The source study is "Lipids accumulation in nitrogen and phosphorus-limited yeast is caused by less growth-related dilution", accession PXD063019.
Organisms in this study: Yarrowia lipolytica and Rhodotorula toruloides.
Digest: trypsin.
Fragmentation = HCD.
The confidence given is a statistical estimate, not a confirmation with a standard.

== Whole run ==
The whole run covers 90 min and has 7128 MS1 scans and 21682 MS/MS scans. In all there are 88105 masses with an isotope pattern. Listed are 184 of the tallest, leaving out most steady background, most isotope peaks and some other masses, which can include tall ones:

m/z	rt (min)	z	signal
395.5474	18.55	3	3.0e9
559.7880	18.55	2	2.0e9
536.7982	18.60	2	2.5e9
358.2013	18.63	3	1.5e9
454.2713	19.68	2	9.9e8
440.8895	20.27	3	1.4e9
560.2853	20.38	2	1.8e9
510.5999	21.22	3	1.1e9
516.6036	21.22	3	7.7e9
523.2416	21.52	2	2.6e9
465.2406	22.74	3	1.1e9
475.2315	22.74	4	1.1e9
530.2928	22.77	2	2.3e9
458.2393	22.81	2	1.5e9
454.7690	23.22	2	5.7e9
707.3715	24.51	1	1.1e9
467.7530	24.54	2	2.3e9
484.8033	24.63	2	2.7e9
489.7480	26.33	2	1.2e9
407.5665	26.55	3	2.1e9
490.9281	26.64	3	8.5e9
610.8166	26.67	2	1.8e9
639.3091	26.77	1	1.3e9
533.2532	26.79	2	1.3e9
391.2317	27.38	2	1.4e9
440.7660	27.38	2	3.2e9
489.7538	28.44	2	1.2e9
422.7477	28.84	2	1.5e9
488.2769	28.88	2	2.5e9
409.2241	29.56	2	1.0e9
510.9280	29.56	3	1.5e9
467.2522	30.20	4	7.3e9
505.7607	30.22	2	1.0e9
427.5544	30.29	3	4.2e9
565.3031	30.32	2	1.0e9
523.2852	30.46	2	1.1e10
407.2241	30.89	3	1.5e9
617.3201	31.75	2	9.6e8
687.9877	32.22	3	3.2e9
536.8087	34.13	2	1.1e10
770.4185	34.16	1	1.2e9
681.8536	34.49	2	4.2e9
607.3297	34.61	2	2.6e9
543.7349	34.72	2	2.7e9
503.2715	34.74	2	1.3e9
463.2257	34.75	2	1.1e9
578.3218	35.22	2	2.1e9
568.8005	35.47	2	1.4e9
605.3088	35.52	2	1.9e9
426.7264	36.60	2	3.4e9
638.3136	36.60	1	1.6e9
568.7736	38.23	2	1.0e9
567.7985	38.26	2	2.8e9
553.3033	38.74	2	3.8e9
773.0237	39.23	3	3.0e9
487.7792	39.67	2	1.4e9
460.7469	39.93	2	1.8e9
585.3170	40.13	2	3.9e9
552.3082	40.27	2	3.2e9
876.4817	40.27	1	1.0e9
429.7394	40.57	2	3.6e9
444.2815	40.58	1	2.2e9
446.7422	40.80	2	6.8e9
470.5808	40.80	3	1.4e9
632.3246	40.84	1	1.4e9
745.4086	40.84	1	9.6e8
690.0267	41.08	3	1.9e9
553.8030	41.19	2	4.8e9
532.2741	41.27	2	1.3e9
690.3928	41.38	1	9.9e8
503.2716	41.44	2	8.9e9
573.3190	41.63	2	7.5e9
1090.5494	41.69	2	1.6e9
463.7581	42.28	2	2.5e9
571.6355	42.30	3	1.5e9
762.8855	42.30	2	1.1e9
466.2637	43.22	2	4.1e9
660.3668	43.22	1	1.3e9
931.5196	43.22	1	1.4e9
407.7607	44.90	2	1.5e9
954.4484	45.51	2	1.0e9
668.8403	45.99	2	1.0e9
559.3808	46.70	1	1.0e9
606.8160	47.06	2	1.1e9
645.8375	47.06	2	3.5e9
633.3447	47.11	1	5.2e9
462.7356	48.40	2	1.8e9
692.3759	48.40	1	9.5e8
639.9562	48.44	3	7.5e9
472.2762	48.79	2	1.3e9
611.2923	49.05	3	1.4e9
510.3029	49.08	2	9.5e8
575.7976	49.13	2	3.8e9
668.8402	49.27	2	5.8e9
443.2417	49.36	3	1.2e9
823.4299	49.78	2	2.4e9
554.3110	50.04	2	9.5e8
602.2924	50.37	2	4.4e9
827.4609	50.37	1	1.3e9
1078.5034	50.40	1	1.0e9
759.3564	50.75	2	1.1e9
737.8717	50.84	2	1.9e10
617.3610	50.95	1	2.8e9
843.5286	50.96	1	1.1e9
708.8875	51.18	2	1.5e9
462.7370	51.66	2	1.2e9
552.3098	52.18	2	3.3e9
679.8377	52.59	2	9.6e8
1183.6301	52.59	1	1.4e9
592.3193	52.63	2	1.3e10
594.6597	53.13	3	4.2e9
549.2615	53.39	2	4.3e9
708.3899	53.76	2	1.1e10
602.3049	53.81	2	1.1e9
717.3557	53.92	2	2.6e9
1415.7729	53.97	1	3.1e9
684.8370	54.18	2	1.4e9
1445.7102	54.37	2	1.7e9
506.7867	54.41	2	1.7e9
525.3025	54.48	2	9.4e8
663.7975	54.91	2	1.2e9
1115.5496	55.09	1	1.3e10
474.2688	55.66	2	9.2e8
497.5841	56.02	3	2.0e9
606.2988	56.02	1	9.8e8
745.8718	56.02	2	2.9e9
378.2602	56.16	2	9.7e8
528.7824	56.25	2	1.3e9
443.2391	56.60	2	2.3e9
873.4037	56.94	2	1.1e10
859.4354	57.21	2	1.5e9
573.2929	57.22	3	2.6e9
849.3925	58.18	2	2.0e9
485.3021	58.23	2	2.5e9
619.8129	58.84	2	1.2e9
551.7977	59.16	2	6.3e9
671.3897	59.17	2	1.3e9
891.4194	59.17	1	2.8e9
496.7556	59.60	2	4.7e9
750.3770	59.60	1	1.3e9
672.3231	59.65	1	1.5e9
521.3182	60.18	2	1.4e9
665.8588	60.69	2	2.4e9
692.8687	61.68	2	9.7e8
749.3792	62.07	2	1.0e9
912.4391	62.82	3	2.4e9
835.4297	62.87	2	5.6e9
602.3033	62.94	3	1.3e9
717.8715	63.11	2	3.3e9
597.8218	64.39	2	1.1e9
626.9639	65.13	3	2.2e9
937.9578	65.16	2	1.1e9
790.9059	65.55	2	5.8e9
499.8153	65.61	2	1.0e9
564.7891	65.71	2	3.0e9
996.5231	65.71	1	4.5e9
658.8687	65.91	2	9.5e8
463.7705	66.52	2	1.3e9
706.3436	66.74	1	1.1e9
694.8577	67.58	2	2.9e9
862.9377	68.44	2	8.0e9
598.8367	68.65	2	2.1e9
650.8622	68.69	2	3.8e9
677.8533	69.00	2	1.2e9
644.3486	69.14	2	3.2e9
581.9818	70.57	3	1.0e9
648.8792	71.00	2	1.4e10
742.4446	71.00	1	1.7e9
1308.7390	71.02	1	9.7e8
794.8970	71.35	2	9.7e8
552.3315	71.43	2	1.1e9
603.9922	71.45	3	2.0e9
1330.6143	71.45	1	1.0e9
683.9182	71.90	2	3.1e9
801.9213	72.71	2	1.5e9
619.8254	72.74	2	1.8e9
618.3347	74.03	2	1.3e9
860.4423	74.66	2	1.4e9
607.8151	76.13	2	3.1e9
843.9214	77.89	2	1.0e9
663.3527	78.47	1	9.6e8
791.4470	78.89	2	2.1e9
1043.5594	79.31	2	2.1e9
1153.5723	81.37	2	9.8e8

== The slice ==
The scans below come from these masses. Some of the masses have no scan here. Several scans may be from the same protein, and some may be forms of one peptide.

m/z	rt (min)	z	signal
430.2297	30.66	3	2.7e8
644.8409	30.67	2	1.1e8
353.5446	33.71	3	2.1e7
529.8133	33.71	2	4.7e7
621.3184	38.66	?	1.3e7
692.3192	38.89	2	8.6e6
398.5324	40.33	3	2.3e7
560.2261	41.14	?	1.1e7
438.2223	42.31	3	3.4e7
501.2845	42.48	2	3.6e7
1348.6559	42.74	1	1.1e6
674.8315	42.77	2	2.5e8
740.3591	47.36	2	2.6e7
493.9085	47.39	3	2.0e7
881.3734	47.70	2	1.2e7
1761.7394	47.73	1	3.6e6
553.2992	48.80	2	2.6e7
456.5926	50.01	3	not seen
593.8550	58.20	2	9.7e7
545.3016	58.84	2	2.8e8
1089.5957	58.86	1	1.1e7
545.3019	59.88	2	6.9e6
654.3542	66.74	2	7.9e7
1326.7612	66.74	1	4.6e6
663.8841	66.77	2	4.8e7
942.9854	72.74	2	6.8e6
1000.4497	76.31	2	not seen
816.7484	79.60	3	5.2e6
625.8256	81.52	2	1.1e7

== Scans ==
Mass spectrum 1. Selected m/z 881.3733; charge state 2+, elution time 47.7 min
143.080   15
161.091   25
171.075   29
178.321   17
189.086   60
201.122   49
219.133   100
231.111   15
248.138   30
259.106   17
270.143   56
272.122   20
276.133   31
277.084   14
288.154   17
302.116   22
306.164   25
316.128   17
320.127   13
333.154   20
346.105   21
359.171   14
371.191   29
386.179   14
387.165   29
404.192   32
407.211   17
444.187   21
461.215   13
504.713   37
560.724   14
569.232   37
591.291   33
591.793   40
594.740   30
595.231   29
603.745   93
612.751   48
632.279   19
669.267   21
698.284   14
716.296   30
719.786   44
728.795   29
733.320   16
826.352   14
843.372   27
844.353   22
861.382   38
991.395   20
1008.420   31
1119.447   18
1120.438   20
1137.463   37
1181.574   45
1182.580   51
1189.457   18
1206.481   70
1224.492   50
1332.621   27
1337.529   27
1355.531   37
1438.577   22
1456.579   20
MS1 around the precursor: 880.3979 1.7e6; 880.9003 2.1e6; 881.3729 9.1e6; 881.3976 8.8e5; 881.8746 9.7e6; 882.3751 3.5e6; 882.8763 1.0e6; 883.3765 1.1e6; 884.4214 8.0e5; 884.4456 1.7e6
Identified fragments: 219.133 y2 +TV, 306.164 y3 +S, 407.211 y4 +T, 276.133 b2 +QF, 333.154 b3 +G, 404.192 b4 +A, 461.215 b5 +G, 632.279 b7 +GN, 733.320 b8 +T, 861.382 b9 +Q, 1008.420 b10 +M[Oxidation], 1137.463 b11 +E, 1224.492 b12 +S, 1355.531 b13 +M, 1456.579 b14 +T, 201.122 y2-18, 288.154 y3-18, 259.106 b2-17, 316.128 b3-17, 386.179 b4-18, 387.165 b4-17, 444.187 b5-17, 716.296 b8-17, 843.372 b9-18, 844.353 b9-17, 991.395 b10-17, 1119.447 b11-18, 1120.438 b11-17, 1206.481 b12-18, 1337.529 b13-18, 1438.577 b14-18, 248.138 a2, 161.091 TS-28 internal, 171.075 TS-18 internal, 189.086 TS internal, 277.084 M[Oxidation]E internal, 302.116 SMT-18 internal, 320.127 SMT internal
First choice: QFGAGGNTQM[Oxidation]ESMTSTV
Assignment confidence: 99%

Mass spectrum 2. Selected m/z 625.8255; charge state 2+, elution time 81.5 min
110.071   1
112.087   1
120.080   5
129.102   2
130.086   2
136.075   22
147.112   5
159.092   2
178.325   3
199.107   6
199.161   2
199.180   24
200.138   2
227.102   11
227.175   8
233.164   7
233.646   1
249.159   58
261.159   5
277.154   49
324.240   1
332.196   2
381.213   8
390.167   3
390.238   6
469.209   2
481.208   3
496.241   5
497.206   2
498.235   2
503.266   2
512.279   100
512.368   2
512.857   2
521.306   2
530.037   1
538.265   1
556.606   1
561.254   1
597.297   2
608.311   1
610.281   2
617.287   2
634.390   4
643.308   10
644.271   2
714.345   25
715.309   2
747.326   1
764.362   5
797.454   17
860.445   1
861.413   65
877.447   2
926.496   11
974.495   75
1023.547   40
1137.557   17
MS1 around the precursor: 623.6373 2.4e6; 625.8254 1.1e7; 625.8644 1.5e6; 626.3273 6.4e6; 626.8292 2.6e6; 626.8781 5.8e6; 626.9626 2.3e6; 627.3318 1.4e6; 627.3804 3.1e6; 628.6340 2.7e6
Identified fragments: 147.112 y1 +K, 381.213 y3 +YA, 496.241 y4 +D, 643.308 y5 +F, 714.345 y6 +A, 861.413 y7 +F, 974.495 y8 +I, 1137.557 y9 +Y, 277.154 b2 +IY, 390.238 b3 +I, 129.102 y1-18, 130.086 y1-17, 200.138 y2-18, 249.159 a2, 233.164 IF-28 internal, 261.159 IF internal, 332.196 IFA internal, 481.208 FAFD internal, 497.206 AFDY internal, 120.080 imm(F), 136.075 imm(Y)
First choice: IYIFAFDYAK
Assignment confidence: 99%

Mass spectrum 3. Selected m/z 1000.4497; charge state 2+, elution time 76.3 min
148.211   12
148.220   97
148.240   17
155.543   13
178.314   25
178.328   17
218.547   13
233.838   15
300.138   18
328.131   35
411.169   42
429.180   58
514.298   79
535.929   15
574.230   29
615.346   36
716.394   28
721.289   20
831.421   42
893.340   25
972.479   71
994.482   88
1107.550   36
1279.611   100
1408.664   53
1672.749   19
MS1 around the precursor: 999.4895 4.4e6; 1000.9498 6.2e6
Identified fragments: 514.298 y4, 615.346 y5 +T, 716.394 y6 +T, 831.421 y7 +D, 994.482 y8 +Y, 1107.550 y9 +I, 1279.611 y11 +GD, 1408.664 y12 +E, 1672.749 y14 +TY, 328.131 b2 +C[Nethylmaleimide]V, 429.180 b3 +T, 721.289 b5 +YE, 893.340 b7 +GD, 411.169 b3-18, 574.230 b4-18, 300.138 a2
First choice: C[Nethylmaleimide]VTYEGDIYDTTPELR
Assignment confidence: 99%

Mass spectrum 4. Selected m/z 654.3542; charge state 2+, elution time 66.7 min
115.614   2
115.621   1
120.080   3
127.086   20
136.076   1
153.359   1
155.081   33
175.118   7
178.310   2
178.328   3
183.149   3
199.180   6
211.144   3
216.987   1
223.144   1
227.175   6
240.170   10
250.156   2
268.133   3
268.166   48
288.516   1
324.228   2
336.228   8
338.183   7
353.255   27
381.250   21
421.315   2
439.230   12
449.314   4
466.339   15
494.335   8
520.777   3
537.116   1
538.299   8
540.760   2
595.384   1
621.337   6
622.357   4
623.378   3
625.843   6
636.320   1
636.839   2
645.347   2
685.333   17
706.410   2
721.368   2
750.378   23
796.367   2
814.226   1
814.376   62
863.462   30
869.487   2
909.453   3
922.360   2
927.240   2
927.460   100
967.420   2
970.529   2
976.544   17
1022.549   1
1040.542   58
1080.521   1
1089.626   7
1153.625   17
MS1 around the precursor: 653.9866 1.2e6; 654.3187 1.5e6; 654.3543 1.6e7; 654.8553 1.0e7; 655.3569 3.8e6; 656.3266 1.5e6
Identified fragments: 175.118 y1 +R, 338.183 y2 +Y, 439.230 y3 +T, 538.299 y4 +V, 685.333 y5 +M[Oxidation], 814.376 y6 +E, 927.460 y7 +L, 1040.542 y8 +L, 520.777 y8^2+, 1153.625 y9 +L, 625.843 y10^2+ +P, 155.081 b2 +GP, 268.166 b3 +L, 381.250 b4 +L, 494.335 b5 +L, 623.378 b6 +E, 869.487 b8 +M[Oxidation]V, 970.529 b9 +T, 621.337 y5-64, 750.378 y6-64, 796.367 y6-18, 863.462 y7-64, 909.453 y7-18, 976.544 y8-64, 1089.626 y9-64, 250.156 b3-18, 706.410 b7-64, 127.086 a2, 240.170 a3, 353.255 a4, 466.339 a5, 595.384 a6, 622.357 precursor-64^2+, 645.347 precursor-18^2+, 183.149 PL-28 internal, 199.180 LL-28 internal, 211.144 PL internal, 227.175 LL internal, 324.228 PLL internal, 136.076 imm(Y)
First choice: GPLLLEM[Oxidation]VTYR
Assignment confidence: 99%

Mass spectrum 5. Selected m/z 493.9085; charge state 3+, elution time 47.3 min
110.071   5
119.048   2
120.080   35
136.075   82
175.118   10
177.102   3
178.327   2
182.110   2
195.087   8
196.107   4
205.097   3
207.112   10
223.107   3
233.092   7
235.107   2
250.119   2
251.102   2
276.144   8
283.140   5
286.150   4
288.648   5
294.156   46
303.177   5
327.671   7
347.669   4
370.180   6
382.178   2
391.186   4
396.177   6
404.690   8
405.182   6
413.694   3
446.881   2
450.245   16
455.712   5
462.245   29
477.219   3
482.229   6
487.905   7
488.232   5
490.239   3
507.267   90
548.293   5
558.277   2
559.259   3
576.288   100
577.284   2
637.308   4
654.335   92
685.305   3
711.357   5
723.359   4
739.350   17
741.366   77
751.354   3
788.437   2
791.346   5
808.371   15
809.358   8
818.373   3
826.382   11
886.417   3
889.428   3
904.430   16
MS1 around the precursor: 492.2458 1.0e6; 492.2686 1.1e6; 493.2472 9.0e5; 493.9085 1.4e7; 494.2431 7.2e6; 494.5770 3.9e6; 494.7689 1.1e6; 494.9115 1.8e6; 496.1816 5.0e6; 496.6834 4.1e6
Identified fragments: 175.118 y1 +R, 303.177 y2 +Q, 450.245 y3 +F, 507.267 y4 +G, 654.335 y5 +F, 327.671 y5^2+, 741.366 y6 +S, 904.430 y7 +Y, 195.087 b2 +HG, 294.156 b3 +V, 196.107 b4^2+ +P, 462.245 b5 +A, 576.288 b6 +N, 288.648 b6^2+, 739.350 b7 +Y, 370.180 b7^2+, 826.382 b8 +S, 413.694 b8^2+, 286.150 y2-17, 490.239 y4-17, 637.308 y5-17, 723.359 y6-18, 886.417 y7-18, 276.144 b3-18, 558.277 b6-18, 559.259 b6-17, 808.371 b8-18, 809.358 b8-17, 404.690 b8-18^2+, 405.182 b8-17^2+, 548.293 a6, 711.357 a7, 487.905 precursor-18^3+, 488.232 precursor-17^3+, 177.102 FG-28 internal, 205.097 FG internal, 207.112 SF-28 internal, 223.107 YS-28 internal, 233.092 YS-18 internal, 235.107 SF internal, 251.102 YS internal, 283.140 PAN internal, 110.071 imm(H), 120.080 imm(F), 136.075 imm(Y)
First choice: HGVPANYSFGFQR
Assignment confidence: 99%

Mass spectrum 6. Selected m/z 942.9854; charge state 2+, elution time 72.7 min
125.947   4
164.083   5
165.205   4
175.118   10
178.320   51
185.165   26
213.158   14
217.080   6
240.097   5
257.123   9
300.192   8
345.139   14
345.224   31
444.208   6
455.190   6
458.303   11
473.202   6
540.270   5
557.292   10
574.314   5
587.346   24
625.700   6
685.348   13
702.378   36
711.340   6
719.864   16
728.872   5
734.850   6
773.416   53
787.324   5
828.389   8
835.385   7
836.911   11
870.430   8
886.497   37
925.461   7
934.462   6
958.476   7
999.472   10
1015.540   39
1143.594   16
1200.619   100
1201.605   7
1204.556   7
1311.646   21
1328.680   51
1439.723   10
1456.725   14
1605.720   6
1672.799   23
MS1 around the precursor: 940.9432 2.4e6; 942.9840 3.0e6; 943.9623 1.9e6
Identified fragments: 175.118 y1 +R, 345.224 y3 +GL, 458.303 y4 +L, 587.346 y5 +E, 702.378 y6 +D, 773.416 y7 +A, 886.497 y8 +L, 1015.540 y9 +E, 1143.594 y10 +Q, 1200.619 y11 +G, 1328.680 y12 +Q, 1456.725 y13 +Q, 728.872 y13^2+, 1672.799 y15 +SE, 836.911 y15^2+, 213.158 b2 +VI, 300.192 b3 +S, 557.292 b5 +EQ, 685.348 b6 +Q, 870.430 b8 +GQ, 999.472 b9 +E, 1311.646 y12-17, 1439.723 y13-17, 719.864 y13-18^2+, 828.389 y15-17^2+, 540.270 b5-17, 185.165 a2, 934.462 precursor-17^2+, 217.080 SE internal, 257.123 QQ internal, 345.139 SEQ internal
First choice: VISEQQGQELADELGLR
Assignment confidence: 99%

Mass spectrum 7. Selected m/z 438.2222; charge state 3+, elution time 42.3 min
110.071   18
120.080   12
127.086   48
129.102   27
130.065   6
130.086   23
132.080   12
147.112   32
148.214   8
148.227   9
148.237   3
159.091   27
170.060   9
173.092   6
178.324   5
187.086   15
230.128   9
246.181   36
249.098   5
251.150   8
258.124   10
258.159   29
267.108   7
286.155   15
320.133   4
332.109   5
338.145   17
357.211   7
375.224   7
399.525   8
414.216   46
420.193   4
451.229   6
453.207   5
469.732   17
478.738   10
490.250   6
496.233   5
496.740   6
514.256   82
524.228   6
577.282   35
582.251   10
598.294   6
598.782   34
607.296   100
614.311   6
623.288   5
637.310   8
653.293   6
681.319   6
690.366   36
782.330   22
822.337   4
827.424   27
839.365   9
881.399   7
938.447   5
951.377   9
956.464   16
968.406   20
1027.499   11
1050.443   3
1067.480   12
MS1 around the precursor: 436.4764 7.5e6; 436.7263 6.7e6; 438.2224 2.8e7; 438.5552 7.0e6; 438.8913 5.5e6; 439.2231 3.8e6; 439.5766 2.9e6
Identified fragments: nothing assigned
First choice: no confident match

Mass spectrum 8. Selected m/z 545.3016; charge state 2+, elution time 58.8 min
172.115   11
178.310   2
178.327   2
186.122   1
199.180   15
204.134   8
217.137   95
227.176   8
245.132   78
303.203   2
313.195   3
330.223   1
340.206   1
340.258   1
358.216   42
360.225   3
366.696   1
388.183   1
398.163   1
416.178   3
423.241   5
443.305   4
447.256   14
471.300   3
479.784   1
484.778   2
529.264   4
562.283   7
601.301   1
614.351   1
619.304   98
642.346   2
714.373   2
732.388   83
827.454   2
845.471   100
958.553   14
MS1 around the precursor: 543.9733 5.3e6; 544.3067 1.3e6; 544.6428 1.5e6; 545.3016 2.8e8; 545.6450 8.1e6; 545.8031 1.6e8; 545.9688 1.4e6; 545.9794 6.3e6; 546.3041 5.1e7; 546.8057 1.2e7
Identified fragments: 204.134 y2 +GK, 303.203 y3 +V, 360.225 y4 +G, 447.256 y5 +S, 562.283 y6 +D, 619.304 y7 +G, 732.388 y8 +I, 366.696 y8^2+, 845.471 y9 +L, 423.241 y9^2+, 958.553 y10 +L, 479.784 y10^2+, 245.132 b2 +ML, 358.216 b3 +L, 471.300 b4 +I, 186.122 y2-18, 714.373 y8-18, 340.206 b3-18, 217.137 a2, 330.223 a3, 443.305 a4, 199.180 LL-28 internal, 227.176 LL internal, 340.258 LLI internal
First choice: MLLIGDSGVGK
Assignment confidence: 99%

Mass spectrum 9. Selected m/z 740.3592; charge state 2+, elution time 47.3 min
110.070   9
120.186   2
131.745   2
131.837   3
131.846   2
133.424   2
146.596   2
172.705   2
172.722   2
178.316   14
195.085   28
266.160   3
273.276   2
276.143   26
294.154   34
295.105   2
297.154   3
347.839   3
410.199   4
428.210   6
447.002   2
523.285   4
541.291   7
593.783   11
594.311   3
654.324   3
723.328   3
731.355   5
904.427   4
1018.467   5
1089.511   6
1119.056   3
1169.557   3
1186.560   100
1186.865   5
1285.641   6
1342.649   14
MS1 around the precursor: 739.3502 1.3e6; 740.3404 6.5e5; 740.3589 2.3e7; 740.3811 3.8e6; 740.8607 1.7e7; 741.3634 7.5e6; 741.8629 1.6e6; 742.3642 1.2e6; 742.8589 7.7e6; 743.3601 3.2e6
The same neutral mass as scan 5, in a different charge state and at about the same time. The peaks in common include that scan's b2, b3, y5 and y7.
Identified fragments: 654.324 y5, 904.427 y7 +YS, 1018.467 y8 +N, 1089.511 y9 +A, 1186.560 y10 +P, 593.783 y10^2+, 1285.641 y11 +V, 1342.649 y12 +G, 195.085 b2 +HG, 294.154 b3 +V, 1169.557 y10-17, 276.143 b3-18, 266.160 a3, 731.355 precursor-18^2+, 110.070 imm(H)
First choice: HGVPANYSFGFQR
Assignment confidence: 99%

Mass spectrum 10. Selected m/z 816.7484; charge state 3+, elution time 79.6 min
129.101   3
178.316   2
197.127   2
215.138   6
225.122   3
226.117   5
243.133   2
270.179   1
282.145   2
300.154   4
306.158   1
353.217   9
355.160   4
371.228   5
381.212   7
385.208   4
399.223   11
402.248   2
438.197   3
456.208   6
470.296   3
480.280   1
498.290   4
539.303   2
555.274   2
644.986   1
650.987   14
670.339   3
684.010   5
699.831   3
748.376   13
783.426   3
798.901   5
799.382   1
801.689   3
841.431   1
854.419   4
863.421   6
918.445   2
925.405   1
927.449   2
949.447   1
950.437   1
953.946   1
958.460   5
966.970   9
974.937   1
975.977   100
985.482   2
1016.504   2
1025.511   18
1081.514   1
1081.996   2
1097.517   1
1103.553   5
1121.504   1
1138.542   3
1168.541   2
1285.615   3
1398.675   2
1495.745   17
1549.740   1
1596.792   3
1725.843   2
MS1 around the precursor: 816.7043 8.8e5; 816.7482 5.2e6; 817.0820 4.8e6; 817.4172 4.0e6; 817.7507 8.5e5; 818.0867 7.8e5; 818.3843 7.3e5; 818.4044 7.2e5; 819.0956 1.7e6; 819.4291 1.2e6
Identified fragments: 402.248 y3 +NIR, 539.303 y4 +H, 670.339 y5 +M, 783.426 y6 +I, 985.482 y8 +SD, 1138.542 y9 +H[Oxidation], 1285.615 y10 +F, 1495.745 y12 +PL, 748.376 y12^2+, 1596.792 y13 +T, 798.901 y13^2+, 1725.843 y14 +E, 863.421 y14^2+, 927.449 y15^2+ +Q, 975.977 y16^2+ +P, 1025.511 y17^2+ +V, 1103.553 y19^2+ +GV, 243.133 b2 +EI, 300.154 b3 +G, 399.223 b4 +V, 498.290 b5 +V, 1121.504 y9-17, 854.419 y14-18^2+, 918.445 y15-18^2+, 966.970 y16-18^2+, 1016.504 y17-18^2+, 225.122 b2-18, 282.145 b3-18, 381.212 b4-18, 480.280 b5-18, 215.138 a2, 371.228 a4, 470.296 a5, 197.127 VP internal, 226.117 PQ internal, 270.179 IGV internal, 353.217 GVVP internal, 355.160 PQE internal, 456.208 PQET internal
First choice: EIGVVPQETPLFH[Oxidation]SDIMHNIR
Assignment confidence: 55%
Not ruled out: EIGVVPQETPLFHSDIM[Oxidation]HNIR, 45%

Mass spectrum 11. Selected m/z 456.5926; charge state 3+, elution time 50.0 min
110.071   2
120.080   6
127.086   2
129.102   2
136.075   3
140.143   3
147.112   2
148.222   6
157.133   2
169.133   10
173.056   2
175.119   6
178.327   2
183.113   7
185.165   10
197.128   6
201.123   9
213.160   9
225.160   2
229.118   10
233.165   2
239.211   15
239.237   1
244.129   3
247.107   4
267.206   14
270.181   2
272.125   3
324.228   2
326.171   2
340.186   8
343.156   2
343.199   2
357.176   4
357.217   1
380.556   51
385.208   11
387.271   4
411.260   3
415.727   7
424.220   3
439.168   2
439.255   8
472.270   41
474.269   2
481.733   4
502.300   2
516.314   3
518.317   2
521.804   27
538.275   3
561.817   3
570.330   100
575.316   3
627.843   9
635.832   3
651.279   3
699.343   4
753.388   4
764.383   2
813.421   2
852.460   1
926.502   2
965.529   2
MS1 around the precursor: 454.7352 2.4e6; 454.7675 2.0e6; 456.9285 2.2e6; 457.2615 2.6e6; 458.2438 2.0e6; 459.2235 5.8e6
Identified fragments: 175.119 y1 +R, 387.271 y3 +VI, 502.300 y4 +D, 415.727 y7^2+ +GRD, 472.270 y8^2+ +I, 521.804 y9^2+ +V, 570.330 y10^2+ +P, 380.556 y10^3+, 627.843 y11^2+ +D, 229.118 b2 +LD, 326.171 b3 +P, 813.421 y7-17, 926.502 y8-17, 561.817 y10-17^2+, 201.123 a2, 169.133 PV-28 internal, 185.165 VI-28 internal, 197.128 PV internal, 213.160 VI internal, 270.181 VIG internal
First choice: LDPVIGRDDVIR
Assignment confidence: 99%

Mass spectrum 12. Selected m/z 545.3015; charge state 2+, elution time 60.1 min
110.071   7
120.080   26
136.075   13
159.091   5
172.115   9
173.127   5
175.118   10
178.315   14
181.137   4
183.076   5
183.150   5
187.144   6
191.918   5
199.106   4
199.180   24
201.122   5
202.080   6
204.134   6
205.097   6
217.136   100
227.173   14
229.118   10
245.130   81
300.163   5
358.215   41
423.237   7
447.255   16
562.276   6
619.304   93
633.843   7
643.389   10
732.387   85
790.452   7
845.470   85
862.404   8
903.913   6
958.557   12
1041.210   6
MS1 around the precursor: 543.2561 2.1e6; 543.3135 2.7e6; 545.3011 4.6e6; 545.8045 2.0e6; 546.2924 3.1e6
The same precursor as scan 8. Shared peaks include that scan's y2, y5, y6, y7, y8, y9, y9^2+ and y10.
Identified fragments: 204.134 y2 +GK, 447.255 y5 +SGV, 562.276 y6 +D, 619.304 y7 +G, 732.387 y8 +I, 845.470 y9 +L, 423.237 y9^2+, 958.557 y10 +L, 245.130 b2 +ML, 358.215 b3 +L, 217.136 a2, 199.180 LL-28 internal, 227.173 LL internal
First choice: MLLIGDSGVGK
Assignment confidence: 99%

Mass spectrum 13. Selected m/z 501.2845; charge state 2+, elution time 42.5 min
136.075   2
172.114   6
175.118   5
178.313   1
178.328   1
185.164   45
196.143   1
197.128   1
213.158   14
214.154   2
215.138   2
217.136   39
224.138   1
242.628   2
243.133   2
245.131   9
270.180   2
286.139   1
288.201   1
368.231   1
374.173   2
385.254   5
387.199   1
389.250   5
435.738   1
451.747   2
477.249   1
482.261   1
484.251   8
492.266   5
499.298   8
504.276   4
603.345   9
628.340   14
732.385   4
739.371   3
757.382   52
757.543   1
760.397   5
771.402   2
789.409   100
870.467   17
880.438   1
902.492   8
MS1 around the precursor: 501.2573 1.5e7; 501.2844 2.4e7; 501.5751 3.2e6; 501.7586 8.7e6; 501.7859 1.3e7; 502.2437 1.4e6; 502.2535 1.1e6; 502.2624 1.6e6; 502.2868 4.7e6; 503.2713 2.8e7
Identified fragments: 175.118 y1 +R, 288.201 y2 +L, 389.250 y3 +T, 504.276 y4 +D, 603.345 y5 +V, 732.385 y6 +E, 789.409 y7 +G, 902.492 y8 +I, 451.747 y8^2+, 213.158 b2 +VI, 270.180 b3 +G, 771.402 y7-18, 185.164 a2, 197.128 TL-18 internal, 215.138 TL internal, 286.139 GEV internal
First choice: VIGEVDTLR
Assignment confidence: 99%
Apparently also in the isolation window: MLEENPLR [z=2] - 245.131 b2, 374.173 b3, 385.254 y3, 499.298 y4, 628.340 y5, 757.382 y6, 870.467 y7

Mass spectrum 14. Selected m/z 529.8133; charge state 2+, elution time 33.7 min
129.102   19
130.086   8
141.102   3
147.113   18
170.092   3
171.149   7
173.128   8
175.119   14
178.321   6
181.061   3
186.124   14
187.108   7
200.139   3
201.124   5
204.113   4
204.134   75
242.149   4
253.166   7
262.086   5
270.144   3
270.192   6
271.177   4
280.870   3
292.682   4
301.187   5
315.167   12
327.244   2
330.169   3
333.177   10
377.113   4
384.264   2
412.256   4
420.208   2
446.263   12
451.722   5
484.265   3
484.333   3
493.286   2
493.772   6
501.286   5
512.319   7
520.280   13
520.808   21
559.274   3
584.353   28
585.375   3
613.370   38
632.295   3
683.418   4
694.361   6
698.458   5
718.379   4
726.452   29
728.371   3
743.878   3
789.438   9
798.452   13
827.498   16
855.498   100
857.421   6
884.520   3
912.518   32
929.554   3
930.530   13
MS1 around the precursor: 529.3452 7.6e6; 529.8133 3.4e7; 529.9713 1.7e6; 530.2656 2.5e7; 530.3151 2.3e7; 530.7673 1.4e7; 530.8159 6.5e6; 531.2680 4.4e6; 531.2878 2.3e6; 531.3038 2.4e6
Identified fragments: 147.113 y1 +K, 204.134 y2 +G, 333.177 y3 +E, 446.263 y4 +L, 789.438 y7 +TLE, 270.192 b2 +IR, 613.370 b5 +TLE, 726.452 b6 +L, 855.498 b7 +E, 912.518 b8 +G, 129.102 y1-18, 130.086 y1-17, 186.124 y2-18, 187.108 y2-17, 315.167 y3-18, 253.166 b2-17, 585.375 a5, 698.458 a6, 827.498 a7, 884.520 a8, 520.808 precursor-18^2+
First choice: IRTLELEGK
Assignment confidence: 50%
Not ruled out: IRTIELEGK, 50%

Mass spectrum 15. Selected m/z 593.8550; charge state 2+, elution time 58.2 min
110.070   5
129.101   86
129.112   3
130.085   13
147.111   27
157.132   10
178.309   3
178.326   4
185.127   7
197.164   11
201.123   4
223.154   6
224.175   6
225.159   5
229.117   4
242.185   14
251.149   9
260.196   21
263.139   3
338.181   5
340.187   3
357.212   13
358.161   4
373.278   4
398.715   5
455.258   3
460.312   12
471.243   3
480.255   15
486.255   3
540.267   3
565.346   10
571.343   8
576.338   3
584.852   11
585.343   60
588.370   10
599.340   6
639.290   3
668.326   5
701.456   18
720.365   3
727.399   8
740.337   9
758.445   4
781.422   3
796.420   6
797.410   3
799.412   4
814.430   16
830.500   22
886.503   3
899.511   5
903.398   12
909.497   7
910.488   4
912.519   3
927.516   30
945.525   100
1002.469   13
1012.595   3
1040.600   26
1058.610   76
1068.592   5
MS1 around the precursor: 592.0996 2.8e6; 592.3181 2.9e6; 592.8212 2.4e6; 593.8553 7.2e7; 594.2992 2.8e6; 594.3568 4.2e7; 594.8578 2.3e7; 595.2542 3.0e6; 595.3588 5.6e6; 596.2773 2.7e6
Identified fragments: 147.111 y1 +K, 260.196 y2 +L, 373.278 y3 +L, 460.312 y4 +S, 588.370 y5 +Q, 701.456 y6 +I, 830.500 y7 +E, 945.525 y8 +D, 1058.610 y9 +L, 242.185 b2 +KL, 357.212 b3 +D, 486.255 b4 +E, 599.340 b5 +I, 727.399 b6 +Q, 814.430 b7 +S, 927.516 b8 +L, 1040.600 b9 +L, 129.101 y1-18, 130.085 y1-17, 571.343 y5-17, 224.175 b2-18, 225.159 b2-17, 340.187 b3-17, 796.420 b7-18, 797.410 b7-17, 398.715 b7-18^2+, 909.497 b8-18, 910.488 b8-17, 455.258 b8-18^2+, 584.852 precursor-18^2+, 585.343 precursor-17^2+, 201.123 SL internal, 229.117 LD internal, 358.161 LDE internal, 471.243 LDEI internal
First choice: KLDEIQSLLK
Assignment confidence: 99%
Apparently also in the isolation window: AIVYTWDYR [z=2] - 185.127 b2, 338.181 y2, 639.290 y4, 740.337 y5, 903.398 y6, 1002.469 y7

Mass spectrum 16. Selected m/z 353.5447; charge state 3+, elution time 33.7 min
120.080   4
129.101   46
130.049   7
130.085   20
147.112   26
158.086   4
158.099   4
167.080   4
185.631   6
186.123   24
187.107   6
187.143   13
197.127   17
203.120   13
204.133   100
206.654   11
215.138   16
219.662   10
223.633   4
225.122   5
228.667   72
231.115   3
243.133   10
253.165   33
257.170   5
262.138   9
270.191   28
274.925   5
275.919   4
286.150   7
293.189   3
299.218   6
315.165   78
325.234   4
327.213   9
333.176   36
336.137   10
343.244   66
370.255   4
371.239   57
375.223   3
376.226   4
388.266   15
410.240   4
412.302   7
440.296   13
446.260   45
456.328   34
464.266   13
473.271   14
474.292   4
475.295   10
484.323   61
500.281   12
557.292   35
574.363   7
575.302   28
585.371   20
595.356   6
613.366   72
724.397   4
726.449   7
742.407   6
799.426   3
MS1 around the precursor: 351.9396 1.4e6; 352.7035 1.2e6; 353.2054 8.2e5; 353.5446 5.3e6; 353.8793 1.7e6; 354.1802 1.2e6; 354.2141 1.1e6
Identified fragments: 147.112 y1 +K, 204.133 y2 +G, 333.176 y3 +E, 446.260 y4 +L, 223.633 y4^2+, 575.302 y5 +E, 473.271 y8^2+ +RTL, 270.191 b2 +IR, 371.239 b3 +T, 186.123 b3^2+, 484.323 b4 +L, 613.366 b5 +E, 726.449 b6 +L, 129.101 y1-18, 130.085 y1-17, 187.107 y2-17, 315.165 y3-18, 158.086 y3-18^2+, 557.292 y5-18, 464.266 y8-18^2+, 253.165 b2-17, 595.356 b5-18, 343.244 a3, 456.328 a4, 585.371 a5, 187.143 TL-28 internal, 197.127 TL-18 internal, 215.138 TL internal, 225.122 LE-18 internal, 243.133 LE internal, 500.281 RTLE internal
First choice: IRTLELEGK
Assignment confidence: 50%
Not ruled out: IRTIELEGK, 50%

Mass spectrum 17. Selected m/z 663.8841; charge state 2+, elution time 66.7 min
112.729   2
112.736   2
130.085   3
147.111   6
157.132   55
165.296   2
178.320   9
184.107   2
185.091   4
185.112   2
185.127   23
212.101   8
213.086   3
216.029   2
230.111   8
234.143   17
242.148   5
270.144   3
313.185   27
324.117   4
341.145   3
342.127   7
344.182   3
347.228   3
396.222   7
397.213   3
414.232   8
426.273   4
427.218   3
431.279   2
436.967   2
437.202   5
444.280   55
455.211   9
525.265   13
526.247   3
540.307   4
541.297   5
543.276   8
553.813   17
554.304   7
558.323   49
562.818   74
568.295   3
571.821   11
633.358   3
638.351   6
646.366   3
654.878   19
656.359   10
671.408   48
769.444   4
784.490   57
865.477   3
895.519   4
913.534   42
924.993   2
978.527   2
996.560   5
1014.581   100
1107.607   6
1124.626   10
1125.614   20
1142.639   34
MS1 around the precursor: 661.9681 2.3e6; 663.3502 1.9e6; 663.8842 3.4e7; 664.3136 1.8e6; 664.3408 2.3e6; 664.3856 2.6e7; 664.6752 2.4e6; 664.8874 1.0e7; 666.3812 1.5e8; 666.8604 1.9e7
Identified fragments: 147.111 y1 +K, 234.143 y2 +S, 347.228 y3 +L, 444.280 y4 +P, 558.323 y5 +N, 671.408 y6 +L, 784.490 y7 +L, 913.534 y8 +E, 1014.581 y9 +T, 1142.639 y10 +Q, 571.821 y10^2+, 185.127 b2 +AI, 313.185 b3 +Q, 414.232 b4 +T, 543.276 b5 +E, 656.359 b6 +L, 769.444 b7 +L, 130.085 y1-17, 426.273 y4-18, 541.297 y5-17, 895.519 y8-18, 1124.626 y10-18, 1125.614 y10-17, 562.818 y10-18^2+, 396.222 b4-18, 525.265 b5-18, 526.247 b5-17, 638.351 b6-18, 865.477 b8-18, 157.132 a2, 654.878 precursor-18^2+, 184.107 NP-28 internal, 212.101 NP internal, 230.111 QT internal, 242.148 IQ internal, 344.182 TEL internal
First choice: AIQTELLNPLSK
Assignment confidence: 99%

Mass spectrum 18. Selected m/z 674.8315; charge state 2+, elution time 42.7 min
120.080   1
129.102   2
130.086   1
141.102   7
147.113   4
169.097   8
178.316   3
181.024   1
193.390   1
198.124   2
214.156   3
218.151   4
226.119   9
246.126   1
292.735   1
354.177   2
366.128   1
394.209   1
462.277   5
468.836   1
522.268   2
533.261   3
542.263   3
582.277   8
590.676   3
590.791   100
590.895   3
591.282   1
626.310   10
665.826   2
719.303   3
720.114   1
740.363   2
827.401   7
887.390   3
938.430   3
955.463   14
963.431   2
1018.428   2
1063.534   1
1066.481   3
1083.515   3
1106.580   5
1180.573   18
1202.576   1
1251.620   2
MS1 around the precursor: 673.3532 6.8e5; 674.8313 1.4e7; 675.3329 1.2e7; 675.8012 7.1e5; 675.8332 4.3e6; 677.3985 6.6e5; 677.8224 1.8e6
Identified fragments: 147.113 y1 +K, 218.151 y2 +A, 462.277 y4 +ML, 740.363 y6 +YD, 827.401 y7 +S, 955.463 y8 +Q, 1083.515 y9 +Q, 542.263 y9^2+, 1180.573 y10 +P, 590.791 y10^2+, 1251.620 y11 +A, 626.310 y11^2+, 169.097 b2 +PA, 394.209 b4 +PQ, 522.268 b5 +Q, 887.390 b8 +SYD, 1018.428 b9 +M, 129.102 y1-18, 130.086 y1-17, 938.430 y8-17, 1066.481 y9-17, 533.261 y9-18^2+, 582.277 y10-17^2+, 591.282 b6-18, 141.102 a2, 665.826 precursor-18^2+, 198.124 PQ-28 internal, 226.119 PQ internal, 354.177 PQQ internal, 366.128 SYD internal, 719.303 PQQSYD internal
First choice: PAPQQSYDMLAK
Assignment confidence: 99%

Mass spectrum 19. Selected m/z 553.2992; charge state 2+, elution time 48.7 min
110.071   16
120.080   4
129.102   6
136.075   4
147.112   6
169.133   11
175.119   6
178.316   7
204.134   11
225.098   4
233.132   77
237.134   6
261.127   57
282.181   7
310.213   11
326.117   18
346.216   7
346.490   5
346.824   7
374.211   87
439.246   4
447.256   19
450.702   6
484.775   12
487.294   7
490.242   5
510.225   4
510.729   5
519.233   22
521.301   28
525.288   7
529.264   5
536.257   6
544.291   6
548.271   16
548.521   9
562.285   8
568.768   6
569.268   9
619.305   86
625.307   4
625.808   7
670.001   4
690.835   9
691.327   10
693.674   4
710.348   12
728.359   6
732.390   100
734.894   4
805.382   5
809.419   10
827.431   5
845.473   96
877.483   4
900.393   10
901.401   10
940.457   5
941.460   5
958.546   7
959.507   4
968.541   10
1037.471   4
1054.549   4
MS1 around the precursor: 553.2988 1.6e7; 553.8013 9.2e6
Relative to scan 8, the neutral mass is about 16.00 Da heavier. Recurring here: that scan's y2, y5, y6, y7, y8 and y9. Moved by the same mass: that scan's b2 to 261.127, b3 to 374.211, b4 to 487.294.
Identified fragments: 147.112 y1 +K, 204.134 y2 +G, 447.256 y5 +SGV, 562.285 y6 +D, 619.305 y7 +G, 732.390 y8 +I, 845.473 y9 +L, 261.127 b2 +M[Oxidation]L, 374.211 b3 +L, 487.294 b4 +I, 129.102 y1-18, 310.213 b3-64, 728.359 b7-18, 233.132 a2, 346.216 a3, 521.301 precursor-64^2+, 544.291 precursor-18^2+
First choice: M[Oxidation]LLIGDSGVGK
Assignment confidence: 99%

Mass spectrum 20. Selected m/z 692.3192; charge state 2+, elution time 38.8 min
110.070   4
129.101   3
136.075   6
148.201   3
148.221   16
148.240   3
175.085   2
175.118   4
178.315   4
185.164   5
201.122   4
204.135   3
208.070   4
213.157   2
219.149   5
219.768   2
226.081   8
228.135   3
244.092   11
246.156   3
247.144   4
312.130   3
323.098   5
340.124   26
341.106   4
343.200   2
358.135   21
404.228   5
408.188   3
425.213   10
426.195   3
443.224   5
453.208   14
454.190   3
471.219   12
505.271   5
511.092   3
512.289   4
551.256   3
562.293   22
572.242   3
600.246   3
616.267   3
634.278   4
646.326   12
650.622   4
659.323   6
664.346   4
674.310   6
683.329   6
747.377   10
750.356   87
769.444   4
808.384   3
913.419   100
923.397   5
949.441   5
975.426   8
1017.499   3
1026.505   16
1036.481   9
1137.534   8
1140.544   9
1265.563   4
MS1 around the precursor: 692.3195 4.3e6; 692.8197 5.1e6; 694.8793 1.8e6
Identified fragments: 175.118 y1 +R, 246.156 y2 +A, 404.228 y4 +SA, 505.271 y5 +T, 562.293 y6 +G, 750.356 y8 +GM, 913.419 y9 +Y, 1026.505 y10 +L, 1140.544 y11 +N, 244.092 b2 +EN, 358.135 b3 +N, 471.219 b4 +L, 634.278 b5 +Y, 226.081 b2-18, 340.124 b3-18, 341.106 b3-17, 453.208 b4-18, 454.190 b4-17, 616.267 b5-18, 443.224 a4, 228.135 NL internal, 136.075 imm(Y)
First choice: ENNLYGMGTSAAR
Assignment confidence: 99%

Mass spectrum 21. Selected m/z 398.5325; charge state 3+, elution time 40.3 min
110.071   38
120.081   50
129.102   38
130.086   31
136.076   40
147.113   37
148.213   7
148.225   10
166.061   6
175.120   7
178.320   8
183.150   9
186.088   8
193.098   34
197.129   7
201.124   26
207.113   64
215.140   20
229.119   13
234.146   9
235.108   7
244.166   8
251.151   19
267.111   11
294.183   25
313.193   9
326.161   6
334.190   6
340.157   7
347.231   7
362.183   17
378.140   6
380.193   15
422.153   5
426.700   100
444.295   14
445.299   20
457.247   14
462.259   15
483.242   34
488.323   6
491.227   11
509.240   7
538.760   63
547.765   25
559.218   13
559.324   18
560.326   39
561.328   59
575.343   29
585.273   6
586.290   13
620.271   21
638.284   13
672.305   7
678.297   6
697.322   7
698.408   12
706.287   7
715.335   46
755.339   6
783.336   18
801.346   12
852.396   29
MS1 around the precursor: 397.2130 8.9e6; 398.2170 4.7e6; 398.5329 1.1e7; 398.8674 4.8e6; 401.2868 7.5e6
Identified fragments: 147.113 y1 +K, 294.183 y2 +F, 457.247 y3 +Y, 586.290 y4 +E, 715.335 y5 +E, 852.396 y6 +H, 426.700 y6^2+, 483.242 y7^2+ +L, 547.765 y8^2+ +Q[Deamidated], 229.119 b2 +VQ[Deamidated], 129.102 y1-18, 130.086 y1-17, 697.322 y5-18, 538.760 y8-18^2+, 201.124 a2, 251.151 LH internal, 267.111 HE internal, 380.193 Q[Deamidated]LH internal, 509.240 Q[Deamidated]LHE internal, 559.218 HEEY internal, 110.071 imm(H), 120.081 imm(F), 136.076 imm(Y)
First choice: VQ[Deamidated]LHEEYFK
Assignment confidence: 99%

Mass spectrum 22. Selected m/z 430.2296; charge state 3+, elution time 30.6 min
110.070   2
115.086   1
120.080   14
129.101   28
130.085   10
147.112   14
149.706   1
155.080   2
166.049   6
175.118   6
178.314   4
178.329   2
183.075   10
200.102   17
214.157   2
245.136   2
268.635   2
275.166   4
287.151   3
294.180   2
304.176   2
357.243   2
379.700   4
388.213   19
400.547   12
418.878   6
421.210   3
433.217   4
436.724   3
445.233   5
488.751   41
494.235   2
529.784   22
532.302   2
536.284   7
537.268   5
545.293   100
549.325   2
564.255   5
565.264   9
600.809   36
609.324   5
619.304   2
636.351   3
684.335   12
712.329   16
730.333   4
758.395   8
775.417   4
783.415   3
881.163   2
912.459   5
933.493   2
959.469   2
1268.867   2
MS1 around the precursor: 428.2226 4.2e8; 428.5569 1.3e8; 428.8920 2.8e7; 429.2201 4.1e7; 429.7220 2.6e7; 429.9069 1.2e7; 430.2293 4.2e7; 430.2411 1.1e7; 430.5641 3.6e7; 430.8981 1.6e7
Identified fragments: 175.118 y1 +R, 549.325 y4 +AFR, 275.166 y4^2+, 775.417 y6 +PE, 388.213 y6^2+, 445.233 y7^2+ +N, 488.751 y8^2+ +S, 545.293 y9^2+ +L, 609.324 y10^2+ +Q, 200.102 b2 +AQ, 532.302 y4-17, 758.395 y6-17, 379.700 y6-17^2+, 436.724 y7-17^2+, 959.469 y8-17, 536.284 y9-18^2+, 600.809 y10-17^2+, 183.075 b2-17, 304.176 FR internal, 120.080 imm(F)
First choice: AQLSNPEAFRR
Assignment confidence: 99%

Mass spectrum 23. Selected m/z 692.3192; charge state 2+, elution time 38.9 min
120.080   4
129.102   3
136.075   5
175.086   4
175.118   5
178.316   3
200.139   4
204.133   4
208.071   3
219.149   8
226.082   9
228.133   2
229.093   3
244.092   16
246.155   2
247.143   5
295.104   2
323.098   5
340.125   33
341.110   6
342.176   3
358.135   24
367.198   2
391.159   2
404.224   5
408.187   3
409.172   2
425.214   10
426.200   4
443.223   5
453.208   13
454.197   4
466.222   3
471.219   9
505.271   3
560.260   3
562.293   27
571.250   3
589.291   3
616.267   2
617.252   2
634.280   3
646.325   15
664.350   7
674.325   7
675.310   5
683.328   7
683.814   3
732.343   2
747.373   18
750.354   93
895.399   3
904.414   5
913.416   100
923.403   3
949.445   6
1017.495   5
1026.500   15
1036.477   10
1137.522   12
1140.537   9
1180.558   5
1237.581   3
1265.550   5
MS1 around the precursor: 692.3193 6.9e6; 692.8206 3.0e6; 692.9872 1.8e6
Same precursor as scan 20 and at about the same time. The peaks in common include scan 20's y2, y4, y5, y6, y8, y9, y10 and y11.
Identified fragments: 175.118 y1 +R, 246.155 y2 +A, 404.224 y4 +SA, 505.271 y5 +T, 562.293 y6 +G, 750.354 y8 +GM, 913.416 y9 +Y, 1026.500 y10 +L, 1140.537 y11 +N, 244.092 b2 +EN, 358.135 b3 +N, 471.219 b4 +L, 634.280 b5 +Y, 732.343 y8-18, 895.399 y9-18, 226.082 b2-18, 340.125 b3-18, 341.110 b3-17, 453.208 b4-18, 616.267 b5-18, 617.252 b5-17, 443.223 a4, 200.139 NL-28 internal, 228.133 NL internal, 229.093 NN internal, 342.176 NNL internal, 136.075 imm(Y)
First choice: ENNLYGMGTSAAR
Assignment confidence: 99%

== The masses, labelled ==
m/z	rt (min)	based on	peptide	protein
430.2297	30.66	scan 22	AQLSNPEAFRR	Defective in cullin neddylation protein (A0A0K3CPU2)
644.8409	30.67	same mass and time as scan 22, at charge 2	AQLSNPEAFRR	Defective in cullin neddylation protein (A0A0K3CPU2)
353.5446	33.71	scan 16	IRTLELEGK (I or L uncertain)	RHTO0S10e06964g1_1 (A0A061BBH9)
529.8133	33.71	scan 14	IRTLELEGK (I or L uncertain)	RHTO0S10e06964g1_1 (A0A061BBH9)
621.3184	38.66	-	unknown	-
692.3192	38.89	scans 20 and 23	ENNLYGMGTSAAR	Pyruvate dehydrogenase E1 component subunit alpha (A0A061BKJ2)
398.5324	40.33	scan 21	VQ[Deamidated]LHEEYFK	Pyruvate dehydrogenase E1 component subunit alpha (A0A061BKJ2)
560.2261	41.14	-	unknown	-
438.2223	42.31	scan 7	unknown	-
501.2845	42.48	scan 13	VIGEVDTLR	Structural maintenance of chromosomes protein (A0A0K3CJY7)
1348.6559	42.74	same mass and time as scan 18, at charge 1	PAPQQSYDMLAK	RHTO0S10e06964g1_1 (A0A061BBH9)
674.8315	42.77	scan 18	PAPQQSYDMLAK	RHTO0S10e06964g1_1 (A0A061BBH9)
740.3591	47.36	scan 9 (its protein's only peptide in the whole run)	HGVPANYSFGFQR	BY PROTMAP: gi|342319693|gb|EGU11640.1| Zinc transporter 1 [Rhodotorula glutinis ATCC 204091] (A0A0K3CRL3) (rests on one peptide)
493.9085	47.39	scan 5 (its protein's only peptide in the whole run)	HGVPANYSFGFQR	BY PROTMAP: gi|342319693|gb|EGU11640.1| Zinc transporter 1 [Rhodotorula glutinis ATCC 204091] (A0A0K3CRL3) (rests on one peptide)
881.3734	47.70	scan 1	QFGAGGNTQM[Oxidation]ESMTSTV	Pyruvate dehydrogenase E1 component subunit alpha (A0A061BKJ2)
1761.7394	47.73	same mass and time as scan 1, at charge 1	QFGAGGNTQM[Oxidation]ESMTSTV	Pyruvate dehydrogenase E1 component subunit alpha (A0A061BKJ2)
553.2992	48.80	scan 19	M[Oxidation]LLIGDSGVGK	RHTO0S10e06964g1_1 (A0A061BBH9)
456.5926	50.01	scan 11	LDPVIGRDDVIR	RHTO0S01e10836g1_1 (A0A061AKZ3)
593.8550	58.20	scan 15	KLDEIQSLLK	Structural maintenance of chromosomes protein (A0A0K3CJY7)
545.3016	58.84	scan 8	MLLIGDSGVGK	RHTO0S10e06964g1_1 (A0A061BBH9)
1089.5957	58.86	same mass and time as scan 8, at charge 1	MLLIGDSGVGK	RHTO0S10e06964g1_1 (A0A061BBH9)
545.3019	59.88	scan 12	MLLIGDSGVGK	RHTO0S10e06964g1_1 (A0A061BBH9)
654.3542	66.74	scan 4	GPLLLEM[Oxidation]VTYR	Pyruvate dehydrogenase E1 component subunit alpha (A0A061BKJ2)
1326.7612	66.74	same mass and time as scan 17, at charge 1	AIQTELLNPLSK	RHTO0S01e10836g1_1 (A0A061AKZ3)
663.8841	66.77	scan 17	AIQTELLNPLSK	RHTO0S01e10836g1_1 (A0A061AKZ3)
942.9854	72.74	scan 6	VISEQQGQELADELGLR	RHTO0S10e06964g1_1 (A0A061BBH9)
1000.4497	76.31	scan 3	C[Nethylmaleimide]VTYEGDIYDTTPELR	Structural maintenance of chromosomes protein (A0A0K3CJY7)
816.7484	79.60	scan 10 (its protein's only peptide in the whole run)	EIGVVPQETPLFH[Oxidation]SDIMHNIR (site uncertain)	Iron-sulfur clusters transporter ATM1, mitochondrial (A0A0K3CD79) (rests on one peptide)
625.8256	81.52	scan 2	IYIFAFDYAK	Defective in cullin neddylation protein (A0A0K3CPU2)

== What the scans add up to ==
- Scans 1, 4, 20, 21 and 23: 4 peptides of Pyruvate dehydrogenase E1 component subunit alpha (RHTO0S_18e00540g, A0A061BKJ2). These scans cover residues 44-52, 234-246, 289-299 and 413-429 of its 429 residues.
- Scans 2 and 22: 2 peptides of Defective in cullin neddylation protein (FGENESH: predicted gene_13.166, A0A0K3CPU2). These scans cover residues 168-188 of its 280 residues.
- Scans 3, 13 and 15: 3 peptides of Structural maintenance of chromosomes protein (FGENESH: predicted gene_9.460, A0A0K3CJY7). These scans cover residues 191-200, 649-664 and 736-744 of its 1205 residues.
- Scans 6, 8, 12, 14, 16, 18 and 19: 4 peptides of RHTO0S10e06964g1_1 (FGENESH: predicted gene_6.115, A0A061BBH9). These scans cover residues 2-24, 50-58 and 133-149 of its 215 residues.
- Scans 11 and 17: 2 peptides of RHTO0S01e10836g1_1 (RHTO0S_01e10836g, A0A061AKZ3). These scans cover residues 182-193 and 842-853 of its 910 residues.